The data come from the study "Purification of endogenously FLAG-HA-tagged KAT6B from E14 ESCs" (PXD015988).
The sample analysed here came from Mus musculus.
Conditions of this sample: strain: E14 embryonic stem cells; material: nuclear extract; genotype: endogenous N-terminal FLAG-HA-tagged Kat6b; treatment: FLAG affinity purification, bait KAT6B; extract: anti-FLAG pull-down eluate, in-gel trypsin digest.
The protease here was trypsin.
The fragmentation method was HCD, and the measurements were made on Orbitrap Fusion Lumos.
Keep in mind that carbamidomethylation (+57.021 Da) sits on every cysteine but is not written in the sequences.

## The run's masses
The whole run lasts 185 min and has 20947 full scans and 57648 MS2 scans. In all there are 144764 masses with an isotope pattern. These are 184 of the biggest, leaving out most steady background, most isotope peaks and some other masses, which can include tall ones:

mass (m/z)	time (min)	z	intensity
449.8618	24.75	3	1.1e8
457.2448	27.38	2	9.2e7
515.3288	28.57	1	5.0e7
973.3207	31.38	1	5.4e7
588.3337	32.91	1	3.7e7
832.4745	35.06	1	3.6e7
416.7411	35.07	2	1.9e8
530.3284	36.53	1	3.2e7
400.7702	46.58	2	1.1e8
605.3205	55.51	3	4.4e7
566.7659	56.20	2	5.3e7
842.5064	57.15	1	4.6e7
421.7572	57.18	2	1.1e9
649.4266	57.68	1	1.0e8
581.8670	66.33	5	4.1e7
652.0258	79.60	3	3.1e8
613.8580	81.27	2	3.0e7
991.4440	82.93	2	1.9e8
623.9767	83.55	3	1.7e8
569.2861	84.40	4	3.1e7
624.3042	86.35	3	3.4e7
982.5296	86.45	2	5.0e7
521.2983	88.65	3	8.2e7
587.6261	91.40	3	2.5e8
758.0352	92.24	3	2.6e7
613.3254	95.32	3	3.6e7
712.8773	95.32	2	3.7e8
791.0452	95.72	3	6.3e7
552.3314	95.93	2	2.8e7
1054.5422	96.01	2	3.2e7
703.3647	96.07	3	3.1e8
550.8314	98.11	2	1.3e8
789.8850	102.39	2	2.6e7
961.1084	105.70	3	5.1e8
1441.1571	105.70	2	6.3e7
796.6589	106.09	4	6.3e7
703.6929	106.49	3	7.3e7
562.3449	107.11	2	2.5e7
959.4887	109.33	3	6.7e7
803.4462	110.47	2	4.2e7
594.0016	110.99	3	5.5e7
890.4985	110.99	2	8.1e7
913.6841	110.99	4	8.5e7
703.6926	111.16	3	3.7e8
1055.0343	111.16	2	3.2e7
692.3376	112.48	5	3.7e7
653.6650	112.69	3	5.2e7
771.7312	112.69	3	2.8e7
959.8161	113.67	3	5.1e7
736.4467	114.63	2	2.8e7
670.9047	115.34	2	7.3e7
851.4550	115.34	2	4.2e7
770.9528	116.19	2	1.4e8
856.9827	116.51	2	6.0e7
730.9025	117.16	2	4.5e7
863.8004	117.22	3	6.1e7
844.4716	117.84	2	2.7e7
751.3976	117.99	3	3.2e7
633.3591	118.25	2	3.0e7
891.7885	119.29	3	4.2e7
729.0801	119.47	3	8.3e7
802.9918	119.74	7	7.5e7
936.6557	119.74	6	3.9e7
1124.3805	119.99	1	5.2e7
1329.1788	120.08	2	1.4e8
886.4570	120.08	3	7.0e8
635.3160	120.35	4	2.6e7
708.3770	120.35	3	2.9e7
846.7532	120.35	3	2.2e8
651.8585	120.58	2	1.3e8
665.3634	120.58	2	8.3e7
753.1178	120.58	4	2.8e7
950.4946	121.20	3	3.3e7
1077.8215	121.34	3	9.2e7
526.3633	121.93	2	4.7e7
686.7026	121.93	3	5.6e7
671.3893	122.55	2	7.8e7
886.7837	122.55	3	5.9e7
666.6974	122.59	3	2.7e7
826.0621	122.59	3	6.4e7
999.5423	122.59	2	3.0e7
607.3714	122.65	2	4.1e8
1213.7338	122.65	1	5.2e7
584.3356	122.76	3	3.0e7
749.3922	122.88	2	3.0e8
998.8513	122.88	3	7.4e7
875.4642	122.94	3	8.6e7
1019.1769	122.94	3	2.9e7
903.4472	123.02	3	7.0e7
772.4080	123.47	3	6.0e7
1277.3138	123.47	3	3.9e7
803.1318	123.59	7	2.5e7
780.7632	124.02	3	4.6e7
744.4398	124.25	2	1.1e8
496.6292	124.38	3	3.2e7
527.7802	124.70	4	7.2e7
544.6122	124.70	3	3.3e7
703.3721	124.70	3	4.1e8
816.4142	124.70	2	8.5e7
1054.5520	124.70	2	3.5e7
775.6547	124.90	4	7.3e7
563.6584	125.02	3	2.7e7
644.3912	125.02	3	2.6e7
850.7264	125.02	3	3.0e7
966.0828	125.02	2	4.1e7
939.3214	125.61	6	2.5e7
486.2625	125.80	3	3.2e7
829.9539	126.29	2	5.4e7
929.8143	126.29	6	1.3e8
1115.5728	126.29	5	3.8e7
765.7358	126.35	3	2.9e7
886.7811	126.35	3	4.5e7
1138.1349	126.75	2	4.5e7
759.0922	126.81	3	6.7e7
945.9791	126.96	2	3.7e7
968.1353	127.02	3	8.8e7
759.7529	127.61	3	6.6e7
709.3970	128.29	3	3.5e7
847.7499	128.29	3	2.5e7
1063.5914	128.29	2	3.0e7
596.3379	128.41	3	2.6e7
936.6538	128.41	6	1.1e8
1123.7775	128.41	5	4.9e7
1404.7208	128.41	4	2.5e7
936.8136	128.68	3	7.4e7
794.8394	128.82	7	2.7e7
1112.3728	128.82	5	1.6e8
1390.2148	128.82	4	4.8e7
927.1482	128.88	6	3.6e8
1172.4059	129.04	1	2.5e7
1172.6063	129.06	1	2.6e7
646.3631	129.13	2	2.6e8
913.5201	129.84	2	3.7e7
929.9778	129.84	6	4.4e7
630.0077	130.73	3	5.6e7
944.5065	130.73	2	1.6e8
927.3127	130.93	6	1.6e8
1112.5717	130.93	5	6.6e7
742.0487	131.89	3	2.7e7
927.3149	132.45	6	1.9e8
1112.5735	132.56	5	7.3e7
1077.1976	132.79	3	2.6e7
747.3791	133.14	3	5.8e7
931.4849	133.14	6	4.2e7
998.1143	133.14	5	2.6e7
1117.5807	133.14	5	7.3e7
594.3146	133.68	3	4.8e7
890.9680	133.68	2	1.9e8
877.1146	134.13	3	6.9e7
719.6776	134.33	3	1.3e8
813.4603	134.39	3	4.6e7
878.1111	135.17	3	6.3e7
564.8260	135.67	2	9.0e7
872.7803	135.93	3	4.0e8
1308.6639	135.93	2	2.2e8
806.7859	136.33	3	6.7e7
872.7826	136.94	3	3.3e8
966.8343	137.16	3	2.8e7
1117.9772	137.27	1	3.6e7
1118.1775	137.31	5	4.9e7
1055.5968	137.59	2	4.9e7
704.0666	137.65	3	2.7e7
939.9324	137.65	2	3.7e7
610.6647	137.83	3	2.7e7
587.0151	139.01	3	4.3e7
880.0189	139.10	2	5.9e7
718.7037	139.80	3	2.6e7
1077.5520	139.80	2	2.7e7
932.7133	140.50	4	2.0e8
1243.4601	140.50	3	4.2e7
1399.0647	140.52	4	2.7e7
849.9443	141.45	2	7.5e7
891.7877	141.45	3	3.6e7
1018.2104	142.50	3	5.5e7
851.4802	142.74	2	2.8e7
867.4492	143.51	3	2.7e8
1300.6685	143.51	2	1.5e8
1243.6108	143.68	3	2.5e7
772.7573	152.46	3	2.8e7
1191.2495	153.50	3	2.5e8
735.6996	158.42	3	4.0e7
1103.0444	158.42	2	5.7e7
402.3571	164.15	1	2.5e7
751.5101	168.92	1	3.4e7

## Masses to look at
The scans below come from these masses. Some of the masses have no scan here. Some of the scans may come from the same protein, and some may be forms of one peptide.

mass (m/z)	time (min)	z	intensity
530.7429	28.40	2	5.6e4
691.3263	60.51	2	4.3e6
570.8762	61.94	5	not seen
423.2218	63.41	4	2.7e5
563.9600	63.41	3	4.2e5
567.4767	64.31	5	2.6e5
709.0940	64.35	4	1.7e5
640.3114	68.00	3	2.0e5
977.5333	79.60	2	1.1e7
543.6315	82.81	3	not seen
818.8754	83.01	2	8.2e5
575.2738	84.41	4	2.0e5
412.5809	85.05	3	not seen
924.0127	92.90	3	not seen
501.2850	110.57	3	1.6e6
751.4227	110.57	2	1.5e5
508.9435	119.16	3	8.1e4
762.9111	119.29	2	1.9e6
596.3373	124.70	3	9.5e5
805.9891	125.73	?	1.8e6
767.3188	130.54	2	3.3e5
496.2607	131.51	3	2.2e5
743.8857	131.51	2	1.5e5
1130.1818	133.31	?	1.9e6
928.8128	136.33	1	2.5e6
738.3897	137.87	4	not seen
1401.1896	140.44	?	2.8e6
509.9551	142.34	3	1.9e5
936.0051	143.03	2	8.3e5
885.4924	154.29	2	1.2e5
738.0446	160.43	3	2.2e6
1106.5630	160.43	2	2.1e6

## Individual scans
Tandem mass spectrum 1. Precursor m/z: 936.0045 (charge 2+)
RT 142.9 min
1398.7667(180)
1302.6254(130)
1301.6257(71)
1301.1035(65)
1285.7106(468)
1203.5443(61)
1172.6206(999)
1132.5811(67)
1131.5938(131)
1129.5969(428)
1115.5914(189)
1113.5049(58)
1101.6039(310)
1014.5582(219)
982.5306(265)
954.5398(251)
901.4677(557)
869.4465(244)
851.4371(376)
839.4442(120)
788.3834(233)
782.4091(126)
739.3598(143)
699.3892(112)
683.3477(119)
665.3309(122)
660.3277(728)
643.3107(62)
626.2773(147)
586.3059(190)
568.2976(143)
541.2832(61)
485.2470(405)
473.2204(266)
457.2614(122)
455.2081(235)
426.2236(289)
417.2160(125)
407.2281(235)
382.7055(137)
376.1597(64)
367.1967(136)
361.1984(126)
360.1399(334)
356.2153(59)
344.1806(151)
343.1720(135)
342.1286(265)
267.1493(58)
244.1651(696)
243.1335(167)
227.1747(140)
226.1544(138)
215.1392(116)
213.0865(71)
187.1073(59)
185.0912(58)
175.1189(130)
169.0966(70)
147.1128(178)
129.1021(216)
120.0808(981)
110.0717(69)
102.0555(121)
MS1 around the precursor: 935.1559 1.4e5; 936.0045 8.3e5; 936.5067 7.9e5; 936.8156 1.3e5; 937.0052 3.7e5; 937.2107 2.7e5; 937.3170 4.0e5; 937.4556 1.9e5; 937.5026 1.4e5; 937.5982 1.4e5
Peak labels: 175.1189 is y1 +R, 361.1984 is y2 +W, 660.3277 is y5 +PAM, 788.3834 is y6 +Q, 901.4677 is y7 +L, 1014.5582 is y8 +L, 1115.5914 is y9 +T, 1172.6206 is y10 +G, 1285.7106 is y11 +L, 1398.7667 is y12 +L, 360.1399 is b3 +ETE, 473.2204 is b4 +L, 586.3059 is b5 +L, 699.3892 is b6 +L, 643.3107 is y5-17, 213.0865 is b2-18, 342.1286 is b3-18, 455.2081 is b4-18, 568.2976 is b5-18, 839.4442 is b8-18, 102.0555 is a1, 169.0966 is int. PA, 215.1392 is int. TL, 227.1747 is int. LL, 243.1335 is int. EL, 344.1806 is int. TEL, 356.2153 is int. ELL, 457.2614 is int. TELL
Plausible peptides:
- ETELLLGTLLQPAMWR (confidence 99%)
Source protein: Undifferentiated embryonic cell transcription factor 1 (Utf1, Q6J1H4)

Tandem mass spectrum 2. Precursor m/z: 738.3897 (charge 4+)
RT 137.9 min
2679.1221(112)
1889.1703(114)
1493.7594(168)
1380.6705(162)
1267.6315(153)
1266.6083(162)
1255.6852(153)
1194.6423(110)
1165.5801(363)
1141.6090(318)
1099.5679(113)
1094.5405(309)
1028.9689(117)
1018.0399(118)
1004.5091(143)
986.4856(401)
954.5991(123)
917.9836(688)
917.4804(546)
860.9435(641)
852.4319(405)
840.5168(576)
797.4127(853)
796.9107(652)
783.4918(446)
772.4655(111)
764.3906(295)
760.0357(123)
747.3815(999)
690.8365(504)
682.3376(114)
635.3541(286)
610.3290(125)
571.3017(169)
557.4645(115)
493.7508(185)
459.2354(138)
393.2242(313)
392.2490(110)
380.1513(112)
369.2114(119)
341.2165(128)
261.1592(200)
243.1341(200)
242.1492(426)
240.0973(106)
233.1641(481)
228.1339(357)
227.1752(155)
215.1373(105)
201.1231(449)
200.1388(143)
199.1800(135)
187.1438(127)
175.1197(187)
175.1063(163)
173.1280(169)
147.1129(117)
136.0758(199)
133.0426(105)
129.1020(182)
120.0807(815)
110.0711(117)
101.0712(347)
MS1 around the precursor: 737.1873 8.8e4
Peak labels: 175.1197 is y1 +R, 393.2242 is y3 +AF, 635.3541 is y5 +LE, 764.3906 is y6 +E, 1094.5405 is y9 +SDK, 1165.5801 is y10 +A, 1266.6083 is y11 +T, 1380.6705 is y12 +N, 690.8365 is y12^2, 1493.7594 is y13 +L, 747.3815 is y13^2, 796.9107 is y14^2 +V, 860.9435 is y15^2 +Q, 261.1592 is b2 +LF, 917.4804 is b8, 1004.5091 is b9 +S, 682.3376 is y12-17^2, 852.4319 is y15-17^2, 986.4856 is b9-18, 1099.5679 is b10-18, 233.1641 is a2, 173.1280 is int. SL-28, 199.1800 is int. IL-28, 200.1388 is int. QV-28, 201.1231 is int. SL, 215.1373 is int. LE-28, 227.1752 is int. IL, 228.1339 is int. QV, 242.1492 is int. LQ, 243.1341 is int. LE, 341.2165 is int. LQV, 101.0712 is imm Q, 120.0807 is imm F, 797.4127 is y14^2 M+1
Plausible peptides:
- LFSLEQQASILQVLNTASDKELEAFR (confidence 99%)
Source protein: Transcription elongation factor, mitochondrial (Tefm, Q5SSK3)

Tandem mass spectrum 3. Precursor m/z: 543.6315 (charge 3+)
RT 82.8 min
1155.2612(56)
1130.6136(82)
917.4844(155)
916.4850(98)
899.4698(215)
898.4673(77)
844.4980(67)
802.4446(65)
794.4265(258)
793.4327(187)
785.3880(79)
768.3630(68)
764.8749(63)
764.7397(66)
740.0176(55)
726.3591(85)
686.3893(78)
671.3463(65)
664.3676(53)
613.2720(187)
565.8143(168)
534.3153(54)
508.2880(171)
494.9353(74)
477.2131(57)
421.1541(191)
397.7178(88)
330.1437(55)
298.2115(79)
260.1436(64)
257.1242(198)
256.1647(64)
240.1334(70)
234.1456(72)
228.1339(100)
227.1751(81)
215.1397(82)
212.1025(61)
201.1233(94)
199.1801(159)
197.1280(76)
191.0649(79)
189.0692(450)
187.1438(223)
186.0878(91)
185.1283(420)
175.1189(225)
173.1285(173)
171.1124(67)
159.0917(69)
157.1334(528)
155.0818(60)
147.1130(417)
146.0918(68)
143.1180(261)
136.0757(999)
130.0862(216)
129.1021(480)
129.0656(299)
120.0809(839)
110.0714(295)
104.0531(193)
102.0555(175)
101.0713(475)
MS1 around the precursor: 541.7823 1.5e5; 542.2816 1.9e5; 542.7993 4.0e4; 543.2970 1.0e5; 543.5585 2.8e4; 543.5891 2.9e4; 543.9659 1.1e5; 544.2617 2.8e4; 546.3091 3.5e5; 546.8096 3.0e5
Peak labels: 147.1130 is y1 +K, 802.4446 is y6, 916.4850 is y7 +N, 1130.6136 is y9 +TI, 565.8143 is y9^2, 686.3893 is y12^2 +AGL, 129.0656 is b2 +AG, 257.1242 is b3 +Q, 129.1021 is y1-18, 130.0862 is y1-17, 671.3463 is y5-18, 898.4673 is y7-18, 899.4698 is y7-17, 101.0713 is a2, 102.0555 is imm E, 110.0714 is imm H, 136.0757 is imm Y, 917.4844 is y7 M+1
Plausible peptides:
- AGQAGLTINLHYLEK at M+1 (confidence 90%)
Source protein: HAUS augmin-like complex, subunit 6 (Haus6, Q6NV99)

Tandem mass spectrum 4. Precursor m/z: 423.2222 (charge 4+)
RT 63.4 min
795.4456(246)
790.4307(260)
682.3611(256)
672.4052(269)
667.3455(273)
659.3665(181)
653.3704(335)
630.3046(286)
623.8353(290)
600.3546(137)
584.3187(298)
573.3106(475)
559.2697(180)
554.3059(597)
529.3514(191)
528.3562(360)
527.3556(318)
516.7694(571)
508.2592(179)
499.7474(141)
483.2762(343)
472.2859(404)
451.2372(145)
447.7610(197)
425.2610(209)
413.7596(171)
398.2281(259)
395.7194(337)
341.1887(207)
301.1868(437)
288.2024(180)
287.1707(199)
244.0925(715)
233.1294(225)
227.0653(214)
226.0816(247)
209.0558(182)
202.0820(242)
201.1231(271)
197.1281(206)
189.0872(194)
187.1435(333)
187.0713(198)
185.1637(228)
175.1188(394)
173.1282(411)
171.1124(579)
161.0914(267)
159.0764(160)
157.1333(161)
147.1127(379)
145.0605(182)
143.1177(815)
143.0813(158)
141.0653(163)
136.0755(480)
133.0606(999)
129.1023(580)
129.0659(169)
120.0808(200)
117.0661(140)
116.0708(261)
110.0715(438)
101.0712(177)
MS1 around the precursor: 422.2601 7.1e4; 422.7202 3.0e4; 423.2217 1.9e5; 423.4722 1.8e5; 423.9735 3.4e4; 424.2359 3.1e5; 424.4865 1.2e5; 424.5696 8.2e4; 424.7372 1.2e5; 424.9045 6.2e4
Peak labels: 175.1188 is y1 +R, 288.2024 is y2 +L, 425.2610 is y3 +H, 554.3059 is y4 +E, 653.3704 is y5 +V, 790.4307 is y6 +H, 395.7194 is y6^2, 516.7694 is y8^2 +NQ, 573.3106 is y9^2 +L, 623.8353 is y10^2 +T, 667.3455 is y11^2 +S, 244.0925 is b2 +DQ, 451.2372 is y7-17^2, 508.2592 is y8-17^2, 226.0816 is b2-18, 227.0653 is b2-17, 101.0712 is imm Q, 110.0715 is imm H
Plausible peptides:
- DQLSTLNQHVEHLR (confidence 99%)
Source protein: Undifferentiated embryonic cell transcription factor 1 (Utf1, Q6J1H4)

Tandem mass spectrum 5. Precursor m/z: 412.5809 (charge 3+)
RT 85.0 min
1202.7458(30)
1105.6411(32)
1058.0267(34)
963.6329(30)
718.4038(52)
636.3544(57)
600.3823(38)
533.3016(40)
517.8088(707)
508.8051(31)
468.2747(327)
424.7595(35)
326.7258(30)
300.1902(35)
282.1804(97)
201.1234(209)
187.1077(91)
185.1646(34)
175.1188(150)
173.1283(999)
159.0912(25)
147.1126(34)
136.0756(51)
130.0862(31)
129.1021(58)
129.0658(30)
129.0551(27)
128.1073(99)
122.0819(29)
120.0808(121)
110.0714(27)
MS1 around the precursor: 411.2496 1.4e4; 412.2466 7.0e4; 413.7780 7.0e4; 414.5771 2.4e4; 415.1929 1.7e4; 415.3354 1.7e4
Peak labels: 175.1188 is y1 +R, 636.3544 is y5, 424.7595 is y7^2 +IV, 468.2747 is y8^2 +S, 517.8088 is y9^2 +V, 201.1234 is b2 +SI, 300.1902 is b3 +V, 718.4038 is y6-17, 508.8051 is y9-18^2, 282.1804 is b3-18, 173.1283 is a2, 187.1077 is int. VS, 120.0808 is imm F
Plausible peptides:
- SIVSIVFGTRR at M+1 (confidence 99%)
Source protein: Transcription elongation factor, mitochondrial (Tefm, Q5SSK3)

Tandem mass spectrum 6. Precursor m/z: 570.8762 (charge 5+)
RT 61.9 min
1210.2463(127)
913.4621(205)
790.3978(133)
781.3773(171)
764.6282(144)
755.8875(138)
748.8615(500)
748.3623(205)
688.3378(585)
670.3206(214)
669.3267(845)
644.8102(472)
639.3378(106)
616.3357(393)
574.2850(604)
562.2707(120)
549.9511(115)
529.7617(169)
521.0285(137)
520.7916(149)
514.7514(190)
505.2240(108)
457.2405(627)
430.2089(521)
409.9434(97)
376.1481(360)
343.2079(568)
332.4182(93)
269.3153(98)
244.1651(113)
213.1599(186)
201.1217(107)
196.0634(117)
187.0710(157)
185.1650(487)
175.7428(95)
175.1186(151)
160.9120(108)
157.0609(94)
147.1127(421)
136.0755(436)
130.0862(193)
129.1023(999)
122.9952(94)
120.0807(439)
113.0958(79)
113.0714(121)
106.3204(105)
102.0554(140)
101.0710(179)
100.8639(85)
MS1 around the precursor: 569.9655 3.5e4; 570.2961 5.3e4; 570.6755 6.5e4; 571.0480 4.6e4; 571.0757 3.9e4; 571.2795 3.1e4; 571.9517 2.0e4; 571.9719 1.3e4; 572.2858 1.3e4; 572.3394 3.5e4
Peak labels: 175.1186 is y1 +R, 343.2079 is y3 +PA, 913.4621 is y8, 457.2405 is y8^2, 514.7514 is y9^2 +D, 644.8102 is y11^2 +PY, 430.2089 is y11^3, 639.3378 is b5, 574.2850 is b10^2, 688.3378 is b12^2 +LD, 781.3773 is b14^2 +AD, 376.1481 is int. DPY, 101.0710 is imm Q, 102.0554 is imm E, 136.0755 is imm Y
Plausible peptides:
- VM[Oxidation]VHRPQGPELDADPYDPTEKDPAR at M+1 (confidence 90%)
Source protein: Nucleolar complex protein 4 homolog (Noc4l, Q8BHY2)

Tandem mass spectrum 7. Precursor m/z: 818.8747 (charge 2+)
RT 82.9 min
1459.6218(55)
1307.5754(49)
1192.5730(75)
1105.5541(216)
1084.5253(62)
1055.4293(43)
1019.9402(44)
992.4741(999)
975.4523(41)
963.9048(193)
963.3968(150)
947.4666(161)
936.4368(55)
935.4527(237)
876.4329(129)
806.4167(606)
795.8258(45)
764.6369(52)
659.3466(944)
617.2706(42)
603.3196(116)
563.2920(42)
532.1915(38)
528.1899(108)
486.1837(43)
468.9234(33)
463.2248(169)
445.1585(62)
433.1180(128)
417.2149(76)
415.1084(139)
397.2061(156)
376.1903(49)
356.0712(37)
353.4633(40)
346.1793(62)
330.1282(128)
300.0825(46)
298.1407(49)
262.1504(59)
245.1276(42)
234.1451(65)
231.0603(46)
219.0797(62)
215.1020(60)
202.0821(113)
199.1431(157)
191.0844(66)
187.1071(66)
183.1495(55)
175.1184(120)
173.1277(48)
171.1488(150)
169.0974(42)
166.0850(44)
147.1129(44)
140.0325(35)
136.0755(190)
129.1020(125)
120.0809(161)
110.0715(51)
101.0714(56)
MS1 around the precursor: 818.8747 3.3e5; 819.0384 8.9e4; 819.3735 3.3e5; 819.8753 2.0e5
Peak labels: 175.1184 is y1 +R, 262.1504 is y2 +S, 376.1903 is y3 +N, 463.2248 is y4 +S, 659.3466 is y6 +PV, 806.4167 is y7 +F, 935.4527 is y8 +E, 992.4741 is y9 +G, 1105.5541 is y10 +L, 1192.5730 is y11 +S, 215.1020 is b2 +VD, 330.1282 is b3 +D, 445.1585 is b4 +D, 532.1915 is b5 +S, 245.1276 is y2-17, 975.4523 is y9-17, 187.1071 is a2, 202.0821 is int. SN, 231.0603 is int. DD, 433.1180 is int. DDDS, 120.0809 is imm F
Plausible peptides:
- VDDDSLGEFPVSNSR (confidence 99%)
Source protein: Zinc finger protein ubi-d4 (Dpf2, Q61103)

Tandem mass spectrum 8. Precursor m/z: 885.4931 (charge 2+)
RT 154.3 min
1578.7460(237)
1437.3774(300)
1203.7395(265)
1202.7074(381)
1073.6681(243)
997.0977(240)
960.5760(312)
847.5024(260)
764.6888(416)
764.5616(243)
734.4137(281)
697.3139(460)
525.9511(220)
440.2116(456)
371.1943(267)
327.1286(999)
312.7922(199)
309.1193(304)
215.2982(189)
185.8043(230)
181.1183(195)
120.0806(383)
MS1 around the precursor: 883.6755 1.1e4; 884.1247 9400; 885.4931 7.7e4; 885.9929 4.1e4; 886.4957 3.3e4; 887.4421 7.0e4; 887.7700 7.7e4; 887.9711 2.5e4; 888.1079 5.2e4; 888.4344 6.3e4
Peak labels: 734.4137 is y6, 847.5024 is y7 +L, 960.5760 is y8 +I, 1073.6681 is y9 +L, 1202.7074 is y10 +E, 327.1286 is b3 +[Gln->pyro-Glu]-QSQ, 440.2116 is b4 +L, 697.3139 is b6 +QE, 309.1193 is b3-18, 120.0806 is imm F
Plausible peptides:
- [Gln->pyro-Glu]-QSQLQELILQQIAFK (confidence 99%)
Source protein: Transcription factor Dp-1 (Tfdp1, Q08639)

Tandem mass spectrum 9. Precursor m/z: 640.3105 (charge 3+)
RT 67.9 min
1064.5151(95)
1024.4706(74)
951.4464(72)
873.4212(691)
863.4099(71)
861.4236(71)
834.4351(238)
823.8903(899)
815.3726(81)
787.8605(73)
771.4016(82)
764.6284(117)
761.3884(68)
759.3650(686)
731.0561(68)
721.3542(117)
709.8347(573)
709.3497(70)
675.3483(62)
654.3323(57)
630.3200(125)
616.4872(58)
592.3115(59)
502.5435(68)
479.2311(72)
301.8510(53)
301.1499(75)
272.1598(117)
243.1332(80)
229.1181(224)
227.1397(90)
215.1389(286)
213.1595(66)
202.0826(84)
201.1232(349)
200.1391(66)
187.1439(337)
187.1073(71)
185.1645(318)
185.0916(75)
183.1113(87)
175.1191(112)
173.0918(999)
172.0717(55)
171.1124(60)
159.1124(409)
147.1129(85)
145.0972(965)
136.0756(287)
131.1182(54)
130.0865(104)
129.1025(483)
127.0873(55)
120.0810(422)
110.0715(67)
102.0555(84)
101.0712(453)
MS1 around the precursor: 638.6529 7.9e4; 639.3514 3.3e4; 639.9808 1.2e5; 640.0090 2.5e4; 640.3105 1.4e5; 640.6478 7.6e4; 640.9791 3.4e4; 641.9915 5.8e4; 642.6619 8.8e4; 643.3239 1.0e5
Peak labels: 175.1191 is y1 +R, 709.8347 is y11^2, 759.3650 is y12^2 +V, 823.8903 is y13^2 +E, 873.4212 is y14^2 +V, 173.0918 is b2 +TA, 272.1598 is b3 +V, 654.3323 is y5-17, 815.3726 is y13-17^2, 863.4099 is b15-18^2, 145.0972 is a2, 171.1124 is int. AV, 183.1113 is int. SI-18, 201.1232 is int. SI, 202.0826 is int. NS, 229.1181 is int. VE, 102.0555 is imm E
Plausible peptides:
- TAVEVCNSILCPENRR at M+1 (confidence 90%)
Source protein: Transcription elongation factor, mitochondrial (Tefm, Q5SSK3)

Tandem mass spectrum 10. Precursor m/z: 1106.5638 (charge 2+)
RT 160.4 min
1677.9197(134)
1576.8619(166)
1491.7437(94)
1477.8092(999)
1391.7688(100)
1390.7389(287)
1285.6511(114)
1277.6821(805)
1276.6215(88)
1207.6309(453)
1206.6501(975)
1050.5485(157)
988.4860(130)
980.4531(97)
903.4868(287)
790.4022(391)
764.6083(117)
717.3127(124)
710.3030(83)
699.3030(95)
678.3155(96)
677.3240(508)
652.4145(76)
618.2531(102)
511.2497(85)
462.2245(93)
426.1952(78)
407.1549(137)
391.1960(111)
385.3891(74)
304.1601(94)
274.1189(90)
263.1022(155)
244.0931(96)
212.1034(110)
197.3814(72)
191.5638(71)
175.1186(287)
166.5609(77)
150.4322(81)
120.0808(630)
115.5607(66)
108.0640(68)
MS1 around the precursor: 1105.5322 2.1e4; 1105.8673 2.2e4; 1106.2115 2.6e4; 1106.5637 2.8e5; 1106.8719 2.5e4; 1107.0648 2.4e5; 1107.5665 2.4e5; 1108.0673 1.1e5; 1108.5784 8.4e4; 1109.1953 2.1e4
Peak labels: 175.1186 is y1 +R, 304.1601 is y2 +E, 391.1960 is y3 +S, 462.2245 is y4 +A, 677.3240 is y7 +GSA, 790.4022 is y8 +L, 903.4868 is y9 +I, 1050.5485 is y10 +F, 1206.6501 is y12 +VG, 1277.6821 is y13 +A, 1477.8092 is y15 +SL, 1576.8619 is y16 +V, 1677.9197 is y17 +T, 407.1549 is b4, 274.1189 is b3-18, 618.2531 is b6-18, 717.3127 is b7-18, 988.4860 is b10-18, 244.0931 is int. DQ, 263.1022 is int. FD, 120.0808 is imm F
Plausible peptides:
- GSFDQTVSLAVGFILGSAASER (confidence 99%)
Source protein: Undifferentiated embryonic cell transcription factor 1 (Utf1, Q6J1H4)

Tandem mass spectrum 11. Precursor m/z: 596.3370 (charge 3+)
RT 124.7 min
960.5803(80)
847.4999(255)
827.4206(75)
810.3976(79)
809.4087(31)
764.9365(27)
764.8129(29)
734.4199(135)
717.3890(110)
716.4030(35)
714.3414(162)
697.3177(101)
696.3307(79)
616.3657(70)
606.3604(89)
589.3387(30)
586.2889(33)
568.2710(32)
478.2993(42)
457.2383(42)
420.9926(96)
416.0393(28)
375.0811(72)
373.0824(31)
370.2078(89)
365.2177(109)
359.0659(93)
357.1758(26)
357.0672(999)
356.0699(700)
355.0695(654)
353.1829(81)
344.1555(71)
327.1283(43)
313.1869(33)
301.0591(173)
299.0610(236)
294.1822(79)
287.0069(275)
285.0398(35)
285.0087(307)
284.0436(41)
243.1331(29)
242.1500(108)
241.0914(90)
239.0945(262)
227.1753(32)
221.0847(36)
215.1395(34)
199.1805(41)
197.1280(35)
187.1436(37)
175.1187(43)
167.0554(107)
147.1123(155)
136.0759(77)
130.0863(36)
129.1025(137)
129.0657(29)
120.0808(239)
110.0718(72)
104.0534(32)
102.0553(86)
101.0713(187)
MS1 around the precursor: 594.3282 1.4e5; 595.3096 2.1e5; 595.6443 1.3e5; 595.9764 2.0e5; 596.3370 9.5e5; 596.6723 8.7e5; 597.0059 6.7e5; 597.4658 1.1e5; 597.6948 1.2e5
Compared with scan 8, the neutral mass is about 17.02 Da heavier. Recurring here: scan 8's y6, y7 and y8. Moved by the same mass: that scan's b3 to 344.1555, b4 to 457.2383, b6 to 714.3414.
Peak labels: 147.1123 is y1 +K, 294.1822 is y2 +F, 365.2177 is y3 +A, 478.2993 is y4 +I, 606.3604 is y5 +Q, 734.4199 is y6 +Q, 847.4999 is y7 +L, 960.5803 is y8 +I, 344.1555 is b3 +QSQ, 457.2383 is b4 +L, 714.3414 is b6 +QE, 827.4206 is b7 +L, 129.1025 is y1-18, 130.0863 is y1-17, 589.3387 is y5-17, 717.3890 is y6-17, 327.1283 is b3-17, 568.2710 is b5-17, 696.3307 is b6-18, 697.3177 is b6-17, 809.4087 is b7-18, 810.3976 is b7-17, 101.0713 is a1, 313.1869 is int. QIA, 370.2078 is int. QLQ, 102.0553 is imm E, 120.0808 is imm F
Plausible peptides:
- QSQLQELILQQIAFK (confidence 99%)
Source protein: Transcription factor Dp-1 (Tfdp1, Q08639)

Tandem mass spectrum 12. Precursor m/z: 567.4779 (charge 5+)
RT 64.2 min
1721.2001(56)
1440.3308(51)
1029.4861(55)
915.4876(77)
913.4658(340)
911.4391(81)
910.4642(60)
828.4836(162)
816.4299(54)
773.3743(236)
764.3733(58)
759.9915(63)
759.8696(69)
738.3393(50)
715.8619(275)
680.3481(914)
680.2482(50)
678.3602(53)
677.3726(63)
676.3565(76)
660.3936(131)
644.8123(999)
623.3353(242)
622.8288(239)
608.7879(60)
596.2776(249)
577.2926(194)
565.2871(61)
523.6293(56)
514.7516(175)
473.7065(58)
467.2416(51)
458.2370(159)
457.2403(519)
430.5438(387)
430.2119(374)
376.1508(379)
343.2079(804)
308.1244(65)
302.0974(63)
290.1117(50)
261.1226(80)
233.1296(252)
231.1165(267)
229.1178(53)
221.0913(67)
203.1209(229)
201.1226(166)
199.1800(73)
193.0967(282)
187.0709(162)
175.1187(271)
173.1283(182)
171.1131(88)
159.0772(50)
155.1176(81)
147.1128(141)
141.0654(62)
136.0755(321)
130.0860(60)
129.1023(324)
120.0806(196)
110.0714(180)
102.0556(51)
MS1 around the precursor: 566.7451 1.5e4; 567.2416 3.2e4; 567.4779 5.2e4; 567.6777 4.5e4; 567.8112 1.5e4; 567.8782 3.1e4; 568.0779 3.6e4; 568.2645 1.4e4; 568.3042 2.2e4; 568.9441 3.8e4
Peak labels: 175.1187 is y1 +R, 343.2079 is y3 +PA, 458.2370 is y4 +D, 816.4299 is y7 +TEK, 913.4658 is y8 +P, 457.2403 is y8^2, 514.7516 is y9^2 +D, 596.2776 is y10^2 +Y, 644.8123 is y11^2 +P, 430.2119 is y11^3, 231.1165 is b2 +VM, 467.2416 is b4 +VH, 623.3353 is b5 +R, 622.8288 is b11^2, 680.3481 is b12^2 +D, 715.8619 is b13^2 +A, 773.3743 is b14^2 +D, 764.3733 is b14-18^2, 203.1209 is a2, 159.0772 is int. DA-28, 187.0709 is int. DA, 201.1226 is int. LD-28, 229.1178 is int. LD, 233.1296 is int. PY-28, 261.1226 is int. PY, 302.0974 is int. DAD, 376.1508 is int. DPY, 102.0556 is imm E, 110.0714 is imm H, 136.0755 is imm Y, 430.5438 is y11^3 M+1
Plausible peptides:
- VMVHRPQGPELDADPYDPTEKDPAR (confidence 99%)
Source protein: Nucleolar complex protein 4 homolog (Noc4l, Q8BHY2)

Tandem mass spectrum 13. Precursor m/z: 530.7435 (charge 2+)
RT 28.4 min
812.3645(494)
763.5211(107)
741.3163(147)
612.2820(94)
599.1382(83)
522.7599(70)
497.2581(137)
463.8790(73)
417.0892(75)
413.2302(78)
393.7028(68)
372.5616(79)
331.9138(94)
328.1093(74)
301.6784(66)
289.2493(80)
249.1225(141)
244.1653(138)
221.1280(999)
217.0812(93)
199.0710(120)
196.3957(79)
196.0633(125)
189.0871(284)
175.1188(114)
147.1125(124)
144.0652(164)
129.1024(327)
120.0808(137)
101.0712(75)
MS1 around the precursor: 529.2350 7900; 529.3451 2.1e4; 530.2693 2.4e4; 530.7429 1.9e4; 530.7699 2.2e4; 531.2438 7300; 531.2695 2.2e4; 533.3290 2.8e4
Peak labels: 175.1188 is y1 +R, 497.2581 is y4 +GQH, 612.2820 is y5 +D, 741.3163 is y6 +E, 812.3645 is y7 +A, 249.1225 is b2 +TF, 221.1280 is a2, 101.0712 is imm Q, 120.0808 is imm F
Plausible peptides:
- TFAEDGQHR (confidence 99%)
Source protein: Transcription elongation factor, mitochondrial (Tefm, Q5SSK3)

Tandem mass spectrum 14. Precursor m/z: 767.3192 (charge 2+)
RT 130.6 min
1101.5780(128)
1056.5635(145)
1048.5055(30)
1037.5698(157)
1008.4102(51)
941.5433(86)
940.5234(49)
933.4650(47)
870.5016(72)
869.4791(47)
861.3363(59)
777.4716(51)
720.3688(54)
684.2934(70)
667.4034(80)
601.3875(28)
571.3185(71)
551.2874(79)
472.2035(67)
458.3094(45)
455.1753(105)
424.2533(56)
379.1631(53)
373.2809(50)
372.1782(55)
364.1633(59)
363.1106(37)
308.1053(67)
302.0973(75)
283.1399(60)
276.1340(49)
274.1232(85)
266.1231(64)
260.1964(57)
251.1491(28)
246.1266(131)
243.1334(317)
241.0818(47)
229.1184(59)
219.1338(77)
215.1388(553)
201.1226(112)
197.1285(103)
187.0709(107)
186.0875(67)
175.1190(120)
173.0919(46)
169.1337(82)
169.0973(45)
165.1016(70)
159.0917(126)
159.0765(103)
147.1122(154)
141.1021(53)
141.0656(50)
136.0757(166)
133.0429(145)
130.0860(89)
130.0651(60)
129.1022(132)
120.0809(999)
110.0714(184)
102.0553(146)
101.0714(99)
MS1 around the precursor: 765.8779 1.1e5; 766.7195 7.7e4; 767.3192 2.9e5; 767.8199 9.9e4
Peak labels: 219.1338 is y2 +LS, 379.1631 is y3 +C, 472.2035 is b4, 861.3363 is b7 +CTQ, 1008.4102 is b8 +F, 201.1226 is y2-18, 455.1753 is b4-17, 101.0714 is a1, 120.0809 is imm F, 133.0429 is imm C(cam)
Plausible peptides:
- QDDLCTQFFCLS (confidence 90%)
Source protein: Nucleolar complex protein 4 homolog (Noc4l, Q8BHY2)

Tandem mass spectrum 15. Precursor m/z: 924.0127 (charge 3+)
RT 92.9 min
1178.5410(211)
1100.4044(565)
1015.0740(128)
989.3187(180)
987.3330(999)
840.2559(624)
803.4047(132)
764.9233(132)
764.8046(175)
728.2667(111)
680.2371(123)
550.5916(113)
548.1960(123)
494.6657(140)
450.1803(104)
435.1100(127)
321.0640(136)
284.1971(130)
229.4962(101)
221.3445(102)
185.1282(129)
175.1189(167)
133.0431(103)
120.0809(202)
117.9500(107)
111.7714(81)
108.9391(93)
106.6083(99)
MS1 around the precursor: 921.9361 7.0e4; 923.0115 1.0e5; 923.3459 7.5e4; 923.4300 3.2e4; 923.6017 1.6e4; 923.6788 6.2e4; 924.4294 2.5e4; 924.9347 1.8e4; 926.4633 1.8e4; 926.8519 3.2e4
Peak labels: 175.1189 is y1 +R, 450.1803 is y3 +CD, 680.2371 is y5 +DD, 840.2559 is y6 +C, 987.3330 is y7 +F, 1100.4044 is y8 +L, 321.0640 is b2 +CC, 435.1100 is b3 +N, 548.1960 is b4 +L, 133.0431 is a1, 120.0809 is imm F
Plausible peptides:
- CCNLCGTSENDDQLLFCDDCDR at M+3 (confidence 90%)
Source protein: Zinc finger protein ubi-d4 (Dpf2, Q61103)

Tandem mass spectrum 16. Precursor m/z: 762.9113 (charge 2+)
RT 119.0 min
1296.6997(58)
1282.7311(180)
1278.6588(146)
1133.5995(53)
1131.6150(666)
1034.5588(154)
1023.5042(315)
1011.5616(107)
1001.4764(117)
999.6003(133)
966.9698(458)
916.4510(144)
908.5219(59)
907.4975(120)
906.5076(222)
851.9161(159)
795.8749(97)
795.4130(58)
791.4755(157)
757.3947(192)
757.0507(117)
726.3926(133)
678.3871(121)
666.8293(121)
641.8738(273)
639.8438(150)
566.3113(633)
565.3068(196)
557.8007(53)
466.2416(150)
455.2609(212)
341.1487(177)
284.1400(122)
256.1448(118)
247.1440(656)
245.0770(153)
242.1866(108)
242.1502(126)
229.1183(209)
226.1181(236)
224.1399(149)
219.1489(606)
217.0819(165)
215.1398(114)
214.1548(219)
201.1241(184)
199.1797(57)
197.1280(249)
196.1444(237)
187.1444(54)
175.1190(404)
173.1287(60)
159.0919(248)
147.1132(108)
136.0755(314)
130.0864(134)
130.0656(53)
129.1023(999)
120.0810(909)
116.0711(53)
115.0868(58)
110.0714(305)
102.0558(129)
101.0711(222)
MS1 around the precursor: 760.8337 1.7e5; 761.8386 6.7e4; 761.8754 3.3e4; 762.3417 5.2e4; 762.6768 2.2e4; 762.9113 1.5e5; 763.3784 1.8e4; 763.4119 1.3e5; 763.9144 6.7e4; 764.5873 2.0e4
Peak labels: 175.1190 is y1 +R, 466.2416 is y3 +QY, 565.3068 is y4 +V, 678.3871 is y5 +L, 791.4755 is y6 +L, 906.5076 is y7 +D, 1034.5588 is y8 +Q, 1131.6150 is y9 +P, 566.3113 is y9^2, 639.8438 is y10^2 +F, 247.1440 is b2 +VF, 557.8007 is y9-17^2, 219.1489 is a2, 201.1241 is int. DL-28, 226.1181 is int. PQ, 229.1183 is int. DL, 101.0711 is imm Q, 120.0810 is imm F, 136.0755 is imm Y
Plausible peptides:
- VFFPQDLLVQYR (confidence 99%)
Source protein: Transcription elongation factor, mitochondrial (Tefm, Q5SSK3)

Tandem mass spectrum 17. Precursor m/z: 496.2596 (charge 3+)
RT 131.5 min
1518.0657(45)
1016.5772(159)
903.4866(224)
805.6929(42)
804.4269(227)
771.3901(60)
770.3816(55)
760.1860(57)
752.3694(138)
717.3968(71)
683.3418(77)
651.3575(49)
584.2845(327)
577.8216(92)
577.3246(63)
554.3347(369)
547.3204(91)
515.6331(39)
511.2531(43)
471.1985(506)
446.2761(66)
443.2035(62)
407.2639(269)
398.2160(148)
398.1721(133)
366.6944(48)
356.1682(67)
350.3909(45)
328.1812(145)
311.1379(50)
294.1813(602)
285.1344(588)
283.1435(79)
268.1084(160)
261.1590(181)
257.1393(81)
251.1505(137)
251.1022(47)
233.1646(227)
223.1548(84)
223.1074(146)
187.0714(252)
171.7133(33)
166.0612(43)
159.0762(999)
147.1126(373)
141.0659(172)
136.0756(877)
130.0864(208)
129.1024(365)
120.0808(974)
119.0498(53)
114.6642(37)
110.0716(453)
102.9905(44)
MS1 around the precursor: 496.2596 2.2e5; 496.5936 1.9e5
Peak labels: 147.1126 is y1 +K, 294.1813 is y2 +F, 407.2639 is y3 +L, 554.3347 is y4 +F, 717.3968 is y5 +Y, 804.4269 is y6 +S, 903.4866 is y7 +V, 1016.5772 is y8 +I, 577.3246 is y9^2 +H, 187.0714 is b2 +DA, 471.1985 is b4 +FH, 584.2845 is b5 +I, 683.3418 is b6 +V, 770.3816 is b7 +S, 129.1024 is y1-18, 130.0864 is y1-17, 752.3694 is b7-18, 159.0762 is a2, 443.2035 is a4, 223.1074 is int. SY-28, 223.1548 is int. HI-28, 233.1646 is int. FL-28, 251.1022 is int. SY, 251.1505 is int. HI, 257.1393 is int. FH-28, 261.1590 is int. FL, 283.1435 is int. YF-28, 285.1344 is int. FH, 311.1379 is int. YF, 398.1721 is int. SYF, 398.2160 is int. FHI, 511.2531 is int. SYFL, 110.0716 is imm H, 120.0808 is imm F, 136.0756 is imm Y
Plausible peptides:
- DAFHIVSYFLFK (confidence 99%)
Source protein: HAUS augmin-like complex, subunit 6 (Haus6, Q6NV99)

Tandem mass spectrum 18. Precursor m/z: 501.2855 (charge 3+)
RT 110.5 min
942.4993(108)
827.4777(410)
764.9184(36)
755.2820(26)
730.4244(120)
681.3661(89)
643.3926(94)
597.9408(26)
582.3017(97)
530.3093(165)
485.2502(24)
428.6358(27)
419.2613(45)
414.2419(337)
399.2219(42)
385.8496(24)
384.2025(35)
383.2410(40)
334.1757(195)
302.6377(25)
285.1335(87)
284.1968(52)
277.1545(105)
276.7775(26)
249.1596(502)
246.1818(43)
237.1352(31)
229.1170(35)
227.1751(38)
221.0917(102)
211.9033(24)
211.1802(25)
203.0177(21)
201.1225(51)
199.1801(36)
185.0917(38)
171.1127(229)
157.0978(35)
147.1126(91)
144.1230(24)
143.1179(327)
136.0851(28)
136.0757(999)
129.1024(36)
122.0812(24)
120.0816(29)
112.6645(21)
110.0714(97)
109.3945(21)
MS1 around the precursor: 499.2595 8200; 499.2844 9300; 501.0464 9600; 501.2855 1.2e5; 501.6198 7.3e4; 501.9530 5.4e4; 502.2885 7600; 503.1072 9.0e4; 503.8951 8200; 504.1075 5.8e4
Peak labels: 147.1126 is y1 +K, 246.1818 is y2 +V, 383.2410 is y3 +H, 530.3093 is y4 +F, 643.3926 is y5 +I, 730.4244 is y6 +S, 827.4777 is y7 +P, 414.2419 is y7^2, 942.4993 is y8 +D, 277.1545 is b2 +LY, 334.1757 is b3 +G, 129.1024 is y1-18, 249.1596 is a2, 143.1179 is int. GL-28, 157.0978 is int. PS-28, 171.1127 is int. GL, 185.0917 is int. PS, 199.1801 is int. LL-28, 201.1225 is int. SI, 221.0917 is int. YG, 227.1751 is int. LL, 229.1170 is int. LD, 237.1352 is int. HV, 284.1968 is int. GLL, 285.1335 is int. FH, 384.2025 is int. FHV, 399.2219 is int. GLLD, 485.2502 is int. SIFH, 582.3017 is int. PSIFH, 110.0714 is imm H, 120.0816 is imm F, 136.0757 is imm Y, 144.1230 is int. GL-28 M+1
Plausible peptides:
- LYGLLDPSIFHVK (confidence 99%)
Source protein: Nucleolar complex protein 4 homolog (Noc4l, Q8BHY2)

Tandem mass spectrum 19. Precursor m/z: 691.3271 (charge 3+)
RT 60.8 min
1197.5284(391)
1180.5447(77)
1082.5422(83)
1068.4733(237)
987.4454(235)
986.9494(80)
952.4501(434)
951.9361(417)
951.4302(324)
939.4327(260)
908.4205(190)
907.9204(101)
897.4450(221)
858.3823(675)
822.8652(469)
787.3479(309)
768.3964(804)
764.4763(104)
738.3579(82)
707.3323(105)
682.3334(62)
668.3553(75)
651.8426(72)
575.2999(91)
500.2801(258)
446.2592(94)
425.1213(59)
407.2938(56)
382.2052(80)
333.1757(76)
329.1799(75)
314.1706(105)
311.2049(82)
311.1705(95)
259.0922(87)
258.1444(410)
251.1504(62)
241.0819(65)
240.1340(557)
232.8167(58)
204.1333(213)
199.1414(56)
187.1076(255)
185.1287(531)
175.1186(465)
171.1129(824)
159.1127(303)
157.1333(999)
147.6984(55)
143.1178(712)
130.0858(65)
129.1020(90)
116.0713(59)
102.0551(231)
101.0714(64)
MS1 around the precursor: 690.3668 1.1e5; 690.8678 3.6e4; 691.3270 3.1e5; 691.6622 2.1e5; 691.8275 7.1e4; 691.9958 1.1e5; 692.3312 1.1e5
Peak labels: 175.1186 is y1 +R, 500.2801 is y4 +PLD, 768.3964 is y7 +PGN, 897.4450 is y8 +E, 1082.5422 is y10 +GK, 707.3323 is y13^2 +DTD, 787.3479 is y14^2 +C, 822.8652 is y15^2 +A, 858.3823 is y16^2 +A, 907.9204 is y17^2 +V, 951.4302 is y18^2 +S, 986.9494 is y19^2 +A, 171.1129 is b2 +VA, 258.1444 is b3 +S, 1180.5447 is y11-17, 240.1340 is b3-18, 143.1178 is a2, 159.1127 is int. SV-28, 187.1076 is int. SV, 329.1799 is int. ASVA, 382.2052 is int. GNPL, 102.0551 is imm E, 908.4205 is y17^2 M+1, 951.9361 is y18^2 M+1
Plausible peptides:
- VASVAACDTDGKEPGNPLDR (confidence 99%)
Source protein: Transcription elongation factor, mitochondrial (Tefm, Q5SSK3)
Probable co-eluting peptide: ALEESNYELEGK/2 at m/z 691.33, with 185.1287 is b2, 204.1333 is y2, 314.1706 is b3, 333.1757 is y3, 446.2592 is y4, 575.2999 is y5, 939.4327 is y8, 1197.5284 is y10

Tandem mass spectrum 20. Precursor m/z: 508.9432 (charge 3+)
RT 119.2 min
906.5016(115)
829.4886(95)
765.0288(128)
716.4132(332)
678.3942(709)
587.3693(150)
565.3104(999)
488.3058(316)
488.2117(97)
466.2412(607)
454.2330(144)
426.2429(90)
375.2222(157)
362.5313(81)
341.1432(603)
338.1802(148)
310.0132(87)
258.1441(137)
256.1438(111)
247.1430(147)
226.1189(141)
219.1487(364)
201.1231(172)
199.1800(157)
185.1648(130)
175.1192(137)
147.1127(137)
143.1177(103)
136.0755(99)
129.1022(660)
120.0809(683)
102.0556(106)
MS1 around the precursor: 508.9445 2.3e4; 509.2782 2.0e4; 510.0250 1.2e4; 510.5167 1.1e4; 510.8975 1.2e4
The same neutral mass as scan 16, at another charge and at about the same time. Shared peaks include scan 16's b2, y1, y3, y4, y5 and y7.
Peak labels: 175.1192 is y1 +R, 338.1802 is y2 +Y, 466.2412 is y3 +Q, 565.3104 is y4 +V, 678.3942 is y5 +L, 906.5016 is y7 +DL, 247.1430 is b2 +VF, 219.1487 is a2, 226.1189 is int. PQ, 341.1432 is int. PQD, 454.2330 is int. PQDL, 488.2117 is int. FPQD, 120.0809 is imm F, 136.0755 is imm Y
Plausible peptides:
- VFFPQDLLVQYR (confidence 99%)
Source protein: Transcription elongation factor, mitochondrial (Tefm, Q5SSK3)

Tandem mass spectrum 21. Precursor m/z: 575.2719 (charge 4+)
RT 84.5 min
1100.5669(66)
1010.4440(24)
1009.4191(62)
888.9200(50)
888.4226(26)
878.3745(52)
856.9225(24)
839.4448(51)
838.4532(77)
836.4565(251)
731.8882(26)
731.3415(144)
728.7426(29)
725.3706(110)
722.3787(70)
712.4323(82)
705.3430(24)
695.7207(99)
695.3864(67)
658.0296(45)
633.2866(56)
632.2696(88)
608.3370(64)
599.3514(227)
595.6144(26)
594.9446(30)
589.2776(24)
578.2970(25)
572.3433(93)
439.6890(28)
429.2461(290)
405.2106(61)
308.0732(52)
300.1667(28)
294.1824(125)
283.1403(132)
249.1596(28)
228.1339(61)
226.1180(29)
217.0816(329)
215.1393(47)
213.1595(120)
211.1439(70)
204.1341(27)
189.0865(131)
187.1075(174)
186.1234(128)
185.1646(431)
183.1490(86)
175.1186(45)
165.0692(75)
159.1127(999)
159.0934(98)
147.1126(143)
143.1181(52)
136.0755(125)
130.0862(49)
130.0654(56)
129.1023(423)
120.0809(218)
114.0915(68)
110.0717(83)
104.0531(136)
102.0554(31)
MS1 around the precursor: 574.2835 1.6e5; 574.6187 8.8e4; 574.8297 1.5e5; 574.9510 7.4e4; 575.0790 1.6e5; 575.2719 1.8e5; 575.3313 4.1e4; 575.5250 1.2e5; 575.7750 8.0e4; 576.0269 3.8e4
Peak labels: no ion series assigned
Plausible peptides: no confident match
Several fragments fit a peptide of similar m/z: KDCEVVM[Oxidation]MIGLPGAGK/3 at m/z 574.29, with 147.1126 is y1, 204.1341 is y2, 429.2461 is y5, 599.3514 is y7, 632.2696 is b5, 712.4323 is y8, 731.3415 is b6, 878.3745 is b7, 1009.4191 is b8

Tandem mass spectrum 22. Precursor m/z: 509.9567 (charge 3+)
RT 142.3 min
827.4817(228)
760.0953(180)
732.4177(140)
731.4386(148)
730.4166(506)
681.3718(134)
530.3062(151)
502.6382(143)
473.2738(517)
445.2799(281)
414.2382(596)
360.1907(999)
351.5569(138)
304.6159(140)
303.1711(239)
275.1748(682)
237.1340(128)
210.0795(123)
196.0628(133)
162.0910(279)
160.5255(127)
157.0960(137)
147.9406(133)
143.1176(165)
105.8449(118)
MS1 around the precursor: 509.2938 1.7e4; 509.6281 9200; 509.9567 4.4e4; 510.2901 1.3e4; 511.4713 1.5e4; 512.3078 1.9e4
Compared with scan 18, this peptide measures about 26.01 Da heavier. Recurring here: scan 18's y4, y6, y7 and y7^2. Moved by the same mass: scan 18's b2 to 303.1711, b3 to 360.1907.
Peak labels: 530.3062 is y4, 730.4166 is y6 +SI, 827.4817 is y7 +P, 414.2382 is y7^2, 303.1711 is b2 +[Delta:H(2)C(2)]-LY, 360.1907 is b3 +G, 473.2738 is b4 +L, 275.1748 is a2, 445.2799 is a4, 237.1340 is int. HV, 681.3718 is int. PSIFHV
Plausible peptides:
- [Delta:H(2)C(2)]-LYGLLDPSIFHVK (confidence 90%)
Source protein: Nucleolar complex protein 4 homolog (Noc4l, Q8BHY2)

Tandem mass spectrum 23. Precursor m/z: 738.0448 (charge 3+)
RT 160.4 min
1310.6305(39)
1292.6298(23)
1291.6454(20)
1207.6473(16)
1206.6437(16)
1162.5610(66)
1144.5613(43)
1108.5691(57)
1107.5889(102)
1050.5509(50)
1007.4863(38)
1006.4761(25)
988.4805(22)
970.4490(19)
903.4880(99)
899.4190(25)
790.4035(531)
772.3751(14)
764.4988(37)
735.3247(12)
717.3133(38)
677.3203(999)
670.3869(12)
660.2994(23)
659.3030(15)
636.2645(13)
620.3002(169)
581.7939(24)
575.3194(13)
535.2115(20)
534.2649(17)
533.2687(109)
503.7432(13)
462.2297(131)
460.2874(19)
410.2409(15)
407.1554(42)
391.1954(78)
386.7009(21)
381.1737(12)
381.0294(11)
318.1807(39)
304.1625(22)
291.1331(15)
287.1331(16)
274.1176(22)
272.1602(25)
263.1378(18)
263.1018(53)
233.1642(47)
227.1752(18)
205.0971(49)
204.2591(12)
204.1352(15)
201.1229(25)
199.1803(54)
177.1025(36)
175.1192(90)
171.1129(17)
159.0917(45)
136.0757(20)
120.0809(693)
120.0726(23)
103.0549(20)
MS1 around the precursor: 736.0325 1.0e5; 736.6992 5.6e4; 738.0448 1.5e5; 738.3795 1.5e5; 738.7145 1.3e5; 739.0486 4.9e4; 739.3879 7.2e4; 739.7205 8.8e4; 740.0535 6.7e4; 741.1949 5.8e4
The same neutral mass as scan 10, at another charge and at about the same time. The peaks in common include that scan's y2, y3, y4, y7, y8, y9, y10 and y12.
Peak labels: 175.1192 is y1 +R, 304.1625 is y2 +E, 391.1954 is y3 +S, 462.2297 is y4 +A, 533.2687 is y5 +A, 620.3002 is y6 +S, 677.3203 is y7 +G, 790.4035 is y8 +L, 903.4880 is y9 +I, 1050.5509 is y10 +F, 1107.5889 is y11 +G, 1206.6437 is y12 +V, 407.1554 is b4, 535.2115 is b5 +Q, 636.2645 is b6 +T, 735.3247 is b7 +V, 1006.4761 is b10 +SLA, 1162.5610 is b12 +VG, 287.1331 is y2-17, 659.3030 is y7-18, 660.2994 is y7-17, 386.7009 is y8-18^2, 274.1176 is b3-18, 717.3133 is b7-18, 988.4805 is b10-18, 1144.5613 is b12-18, 1291.6454 is b13-18, 1292.6298 is b13-17, 171.1129 is int. AV, 177.1025 is int. GF-28, 199.1803 is int. IL-28, 201.1229 is int. TV, 205.0971 is int. GF, 227.1752 is int. IL, 263.1018 is int. FD, 272.1602 is int. SLA, 318.1807 is int. GFI, 120.0809 is imm F, 1207.6473 is y12 M+1
Plausible peptides:
- GSFDQTVSLAVGFILGSAASER (confidence 99%)
Source protein: Undifferentiated embryonic cell transcription factor 1 (Utf1, Q6J1H4)

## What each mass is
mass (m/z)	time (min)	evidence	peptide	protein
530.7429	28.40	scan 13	TFAEDGQHR	Tefm
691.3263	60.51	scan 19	VASVAACDTDGKEPGNPLDR	Tefm
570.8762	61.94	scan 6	VM[Oxidation]VHRPQGPELDADPYDPTEKDPAR at M+1	Noc4l
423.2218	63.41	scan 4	DQLSTLNQHVEHLR	Utf1
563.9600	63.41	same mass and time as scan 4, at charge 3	DQLSTLNQHVEHLR	Utf1
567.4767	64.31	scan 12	VMVHRPQGPELDADPYDPTEKDPAR	Noc4l
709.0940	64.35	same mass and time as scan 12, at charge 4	VMVHRPQGPELDADPYDPTEKDPAR	Noc4l
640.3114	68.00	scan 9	TAVEVCNSILCPENRR at M+1	Tefm
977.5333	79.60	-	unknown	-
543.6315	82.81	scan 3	AGQAGLTINLHYLEK at M+1	Haus6
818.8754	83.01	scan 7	VDDDSLGEFPVSNSR	Dpf2
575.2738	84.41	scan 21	unknown	-
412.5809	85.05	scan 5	SIVSIVFGTRR at M+1	Tefm
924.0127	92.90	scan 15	CCNLCGTSENDDQLLFCDDCDR at M+3	Dpf2
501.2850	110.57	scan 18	LYGLLDPSIFHVK	Noc4l
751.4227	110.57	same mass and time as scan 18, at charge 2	LYGLLDPSIFHVK	Noc4l
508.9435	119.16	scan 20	VFFPQDLLVQYR	Tefm
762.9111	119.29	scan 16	VFFPQDLLVQYR	Tefm
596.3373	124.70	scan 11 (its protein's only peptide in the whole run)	QSQLQELILQQIAFK	Tfdp1 (rests on one peptide)
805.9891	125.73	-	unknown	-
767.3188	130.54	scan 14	QDDLCTQFFCLS	Noc4l
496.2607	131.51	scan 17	DAFHIVSYFLFK	Haus6
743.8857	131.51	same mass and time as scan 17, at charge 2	DAFHIVSYFLFK	Haus6
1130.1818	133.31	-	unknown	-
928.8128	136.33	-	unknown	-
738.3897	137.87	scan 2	LFSLEQQASILQVLNTASDKELEAFR	Tefm
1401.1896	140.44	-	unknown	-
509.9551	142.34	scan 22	[Delta:H(2)C(2)]-LYGLLDPSIFHVK	Noc4l
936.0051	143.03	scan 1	ETELLLGTLLQPAMWR	Utf1
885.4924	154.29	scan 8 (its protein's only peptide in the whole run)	[Gln->pyro-Glu]-QSQLQELILQQIAFK	Tfdp1 (rests on one peptide)
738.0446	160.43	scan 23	GSFDQTVSLAVGFILGSAASER	Utf1
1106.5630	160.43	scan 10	GSFDQTVSLAVGFILGSAASER	Utf1

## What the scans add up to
- Scans 1, 4, 10 and 23: 3 peptides of Undifferentiated embryonic cell transcription factor 1 (Utf1, Q6J1H4). These scans cover residues 67-82 and 296-331 of its 339 residues.
- Scans 2, 5, 9, 13, 16, 19 and 20: 6 peptides of Transcription elongation factor, mitochondrial (Tefm, Q5SSK3). These scans cover residues 47-92, 128-143, 171-181, 266-274 and 317-328 of its 364 residues.
- Scans 3 and 17: 2 peptides of HAUS augmin-like complex, subunit 6 (Haus6, Q6NV99). These scans cover residues 52-63 and 324-338 of its 933 residues.
- Scans 6, 12, 14, 18 and 22: 3 peptides of Nucleolar complex protein 4 homolog (Noc4l, Q8BHY2). These scans cover residues 330-342, 403-427 and 505-516 of its 516 residues.
- Scans 7 and 15: 2 peptides of Zinc finger protein ubi-d4 (Dpf2, Q61103). These scans cover residues 138-152 and 329-350 of its 391 residues.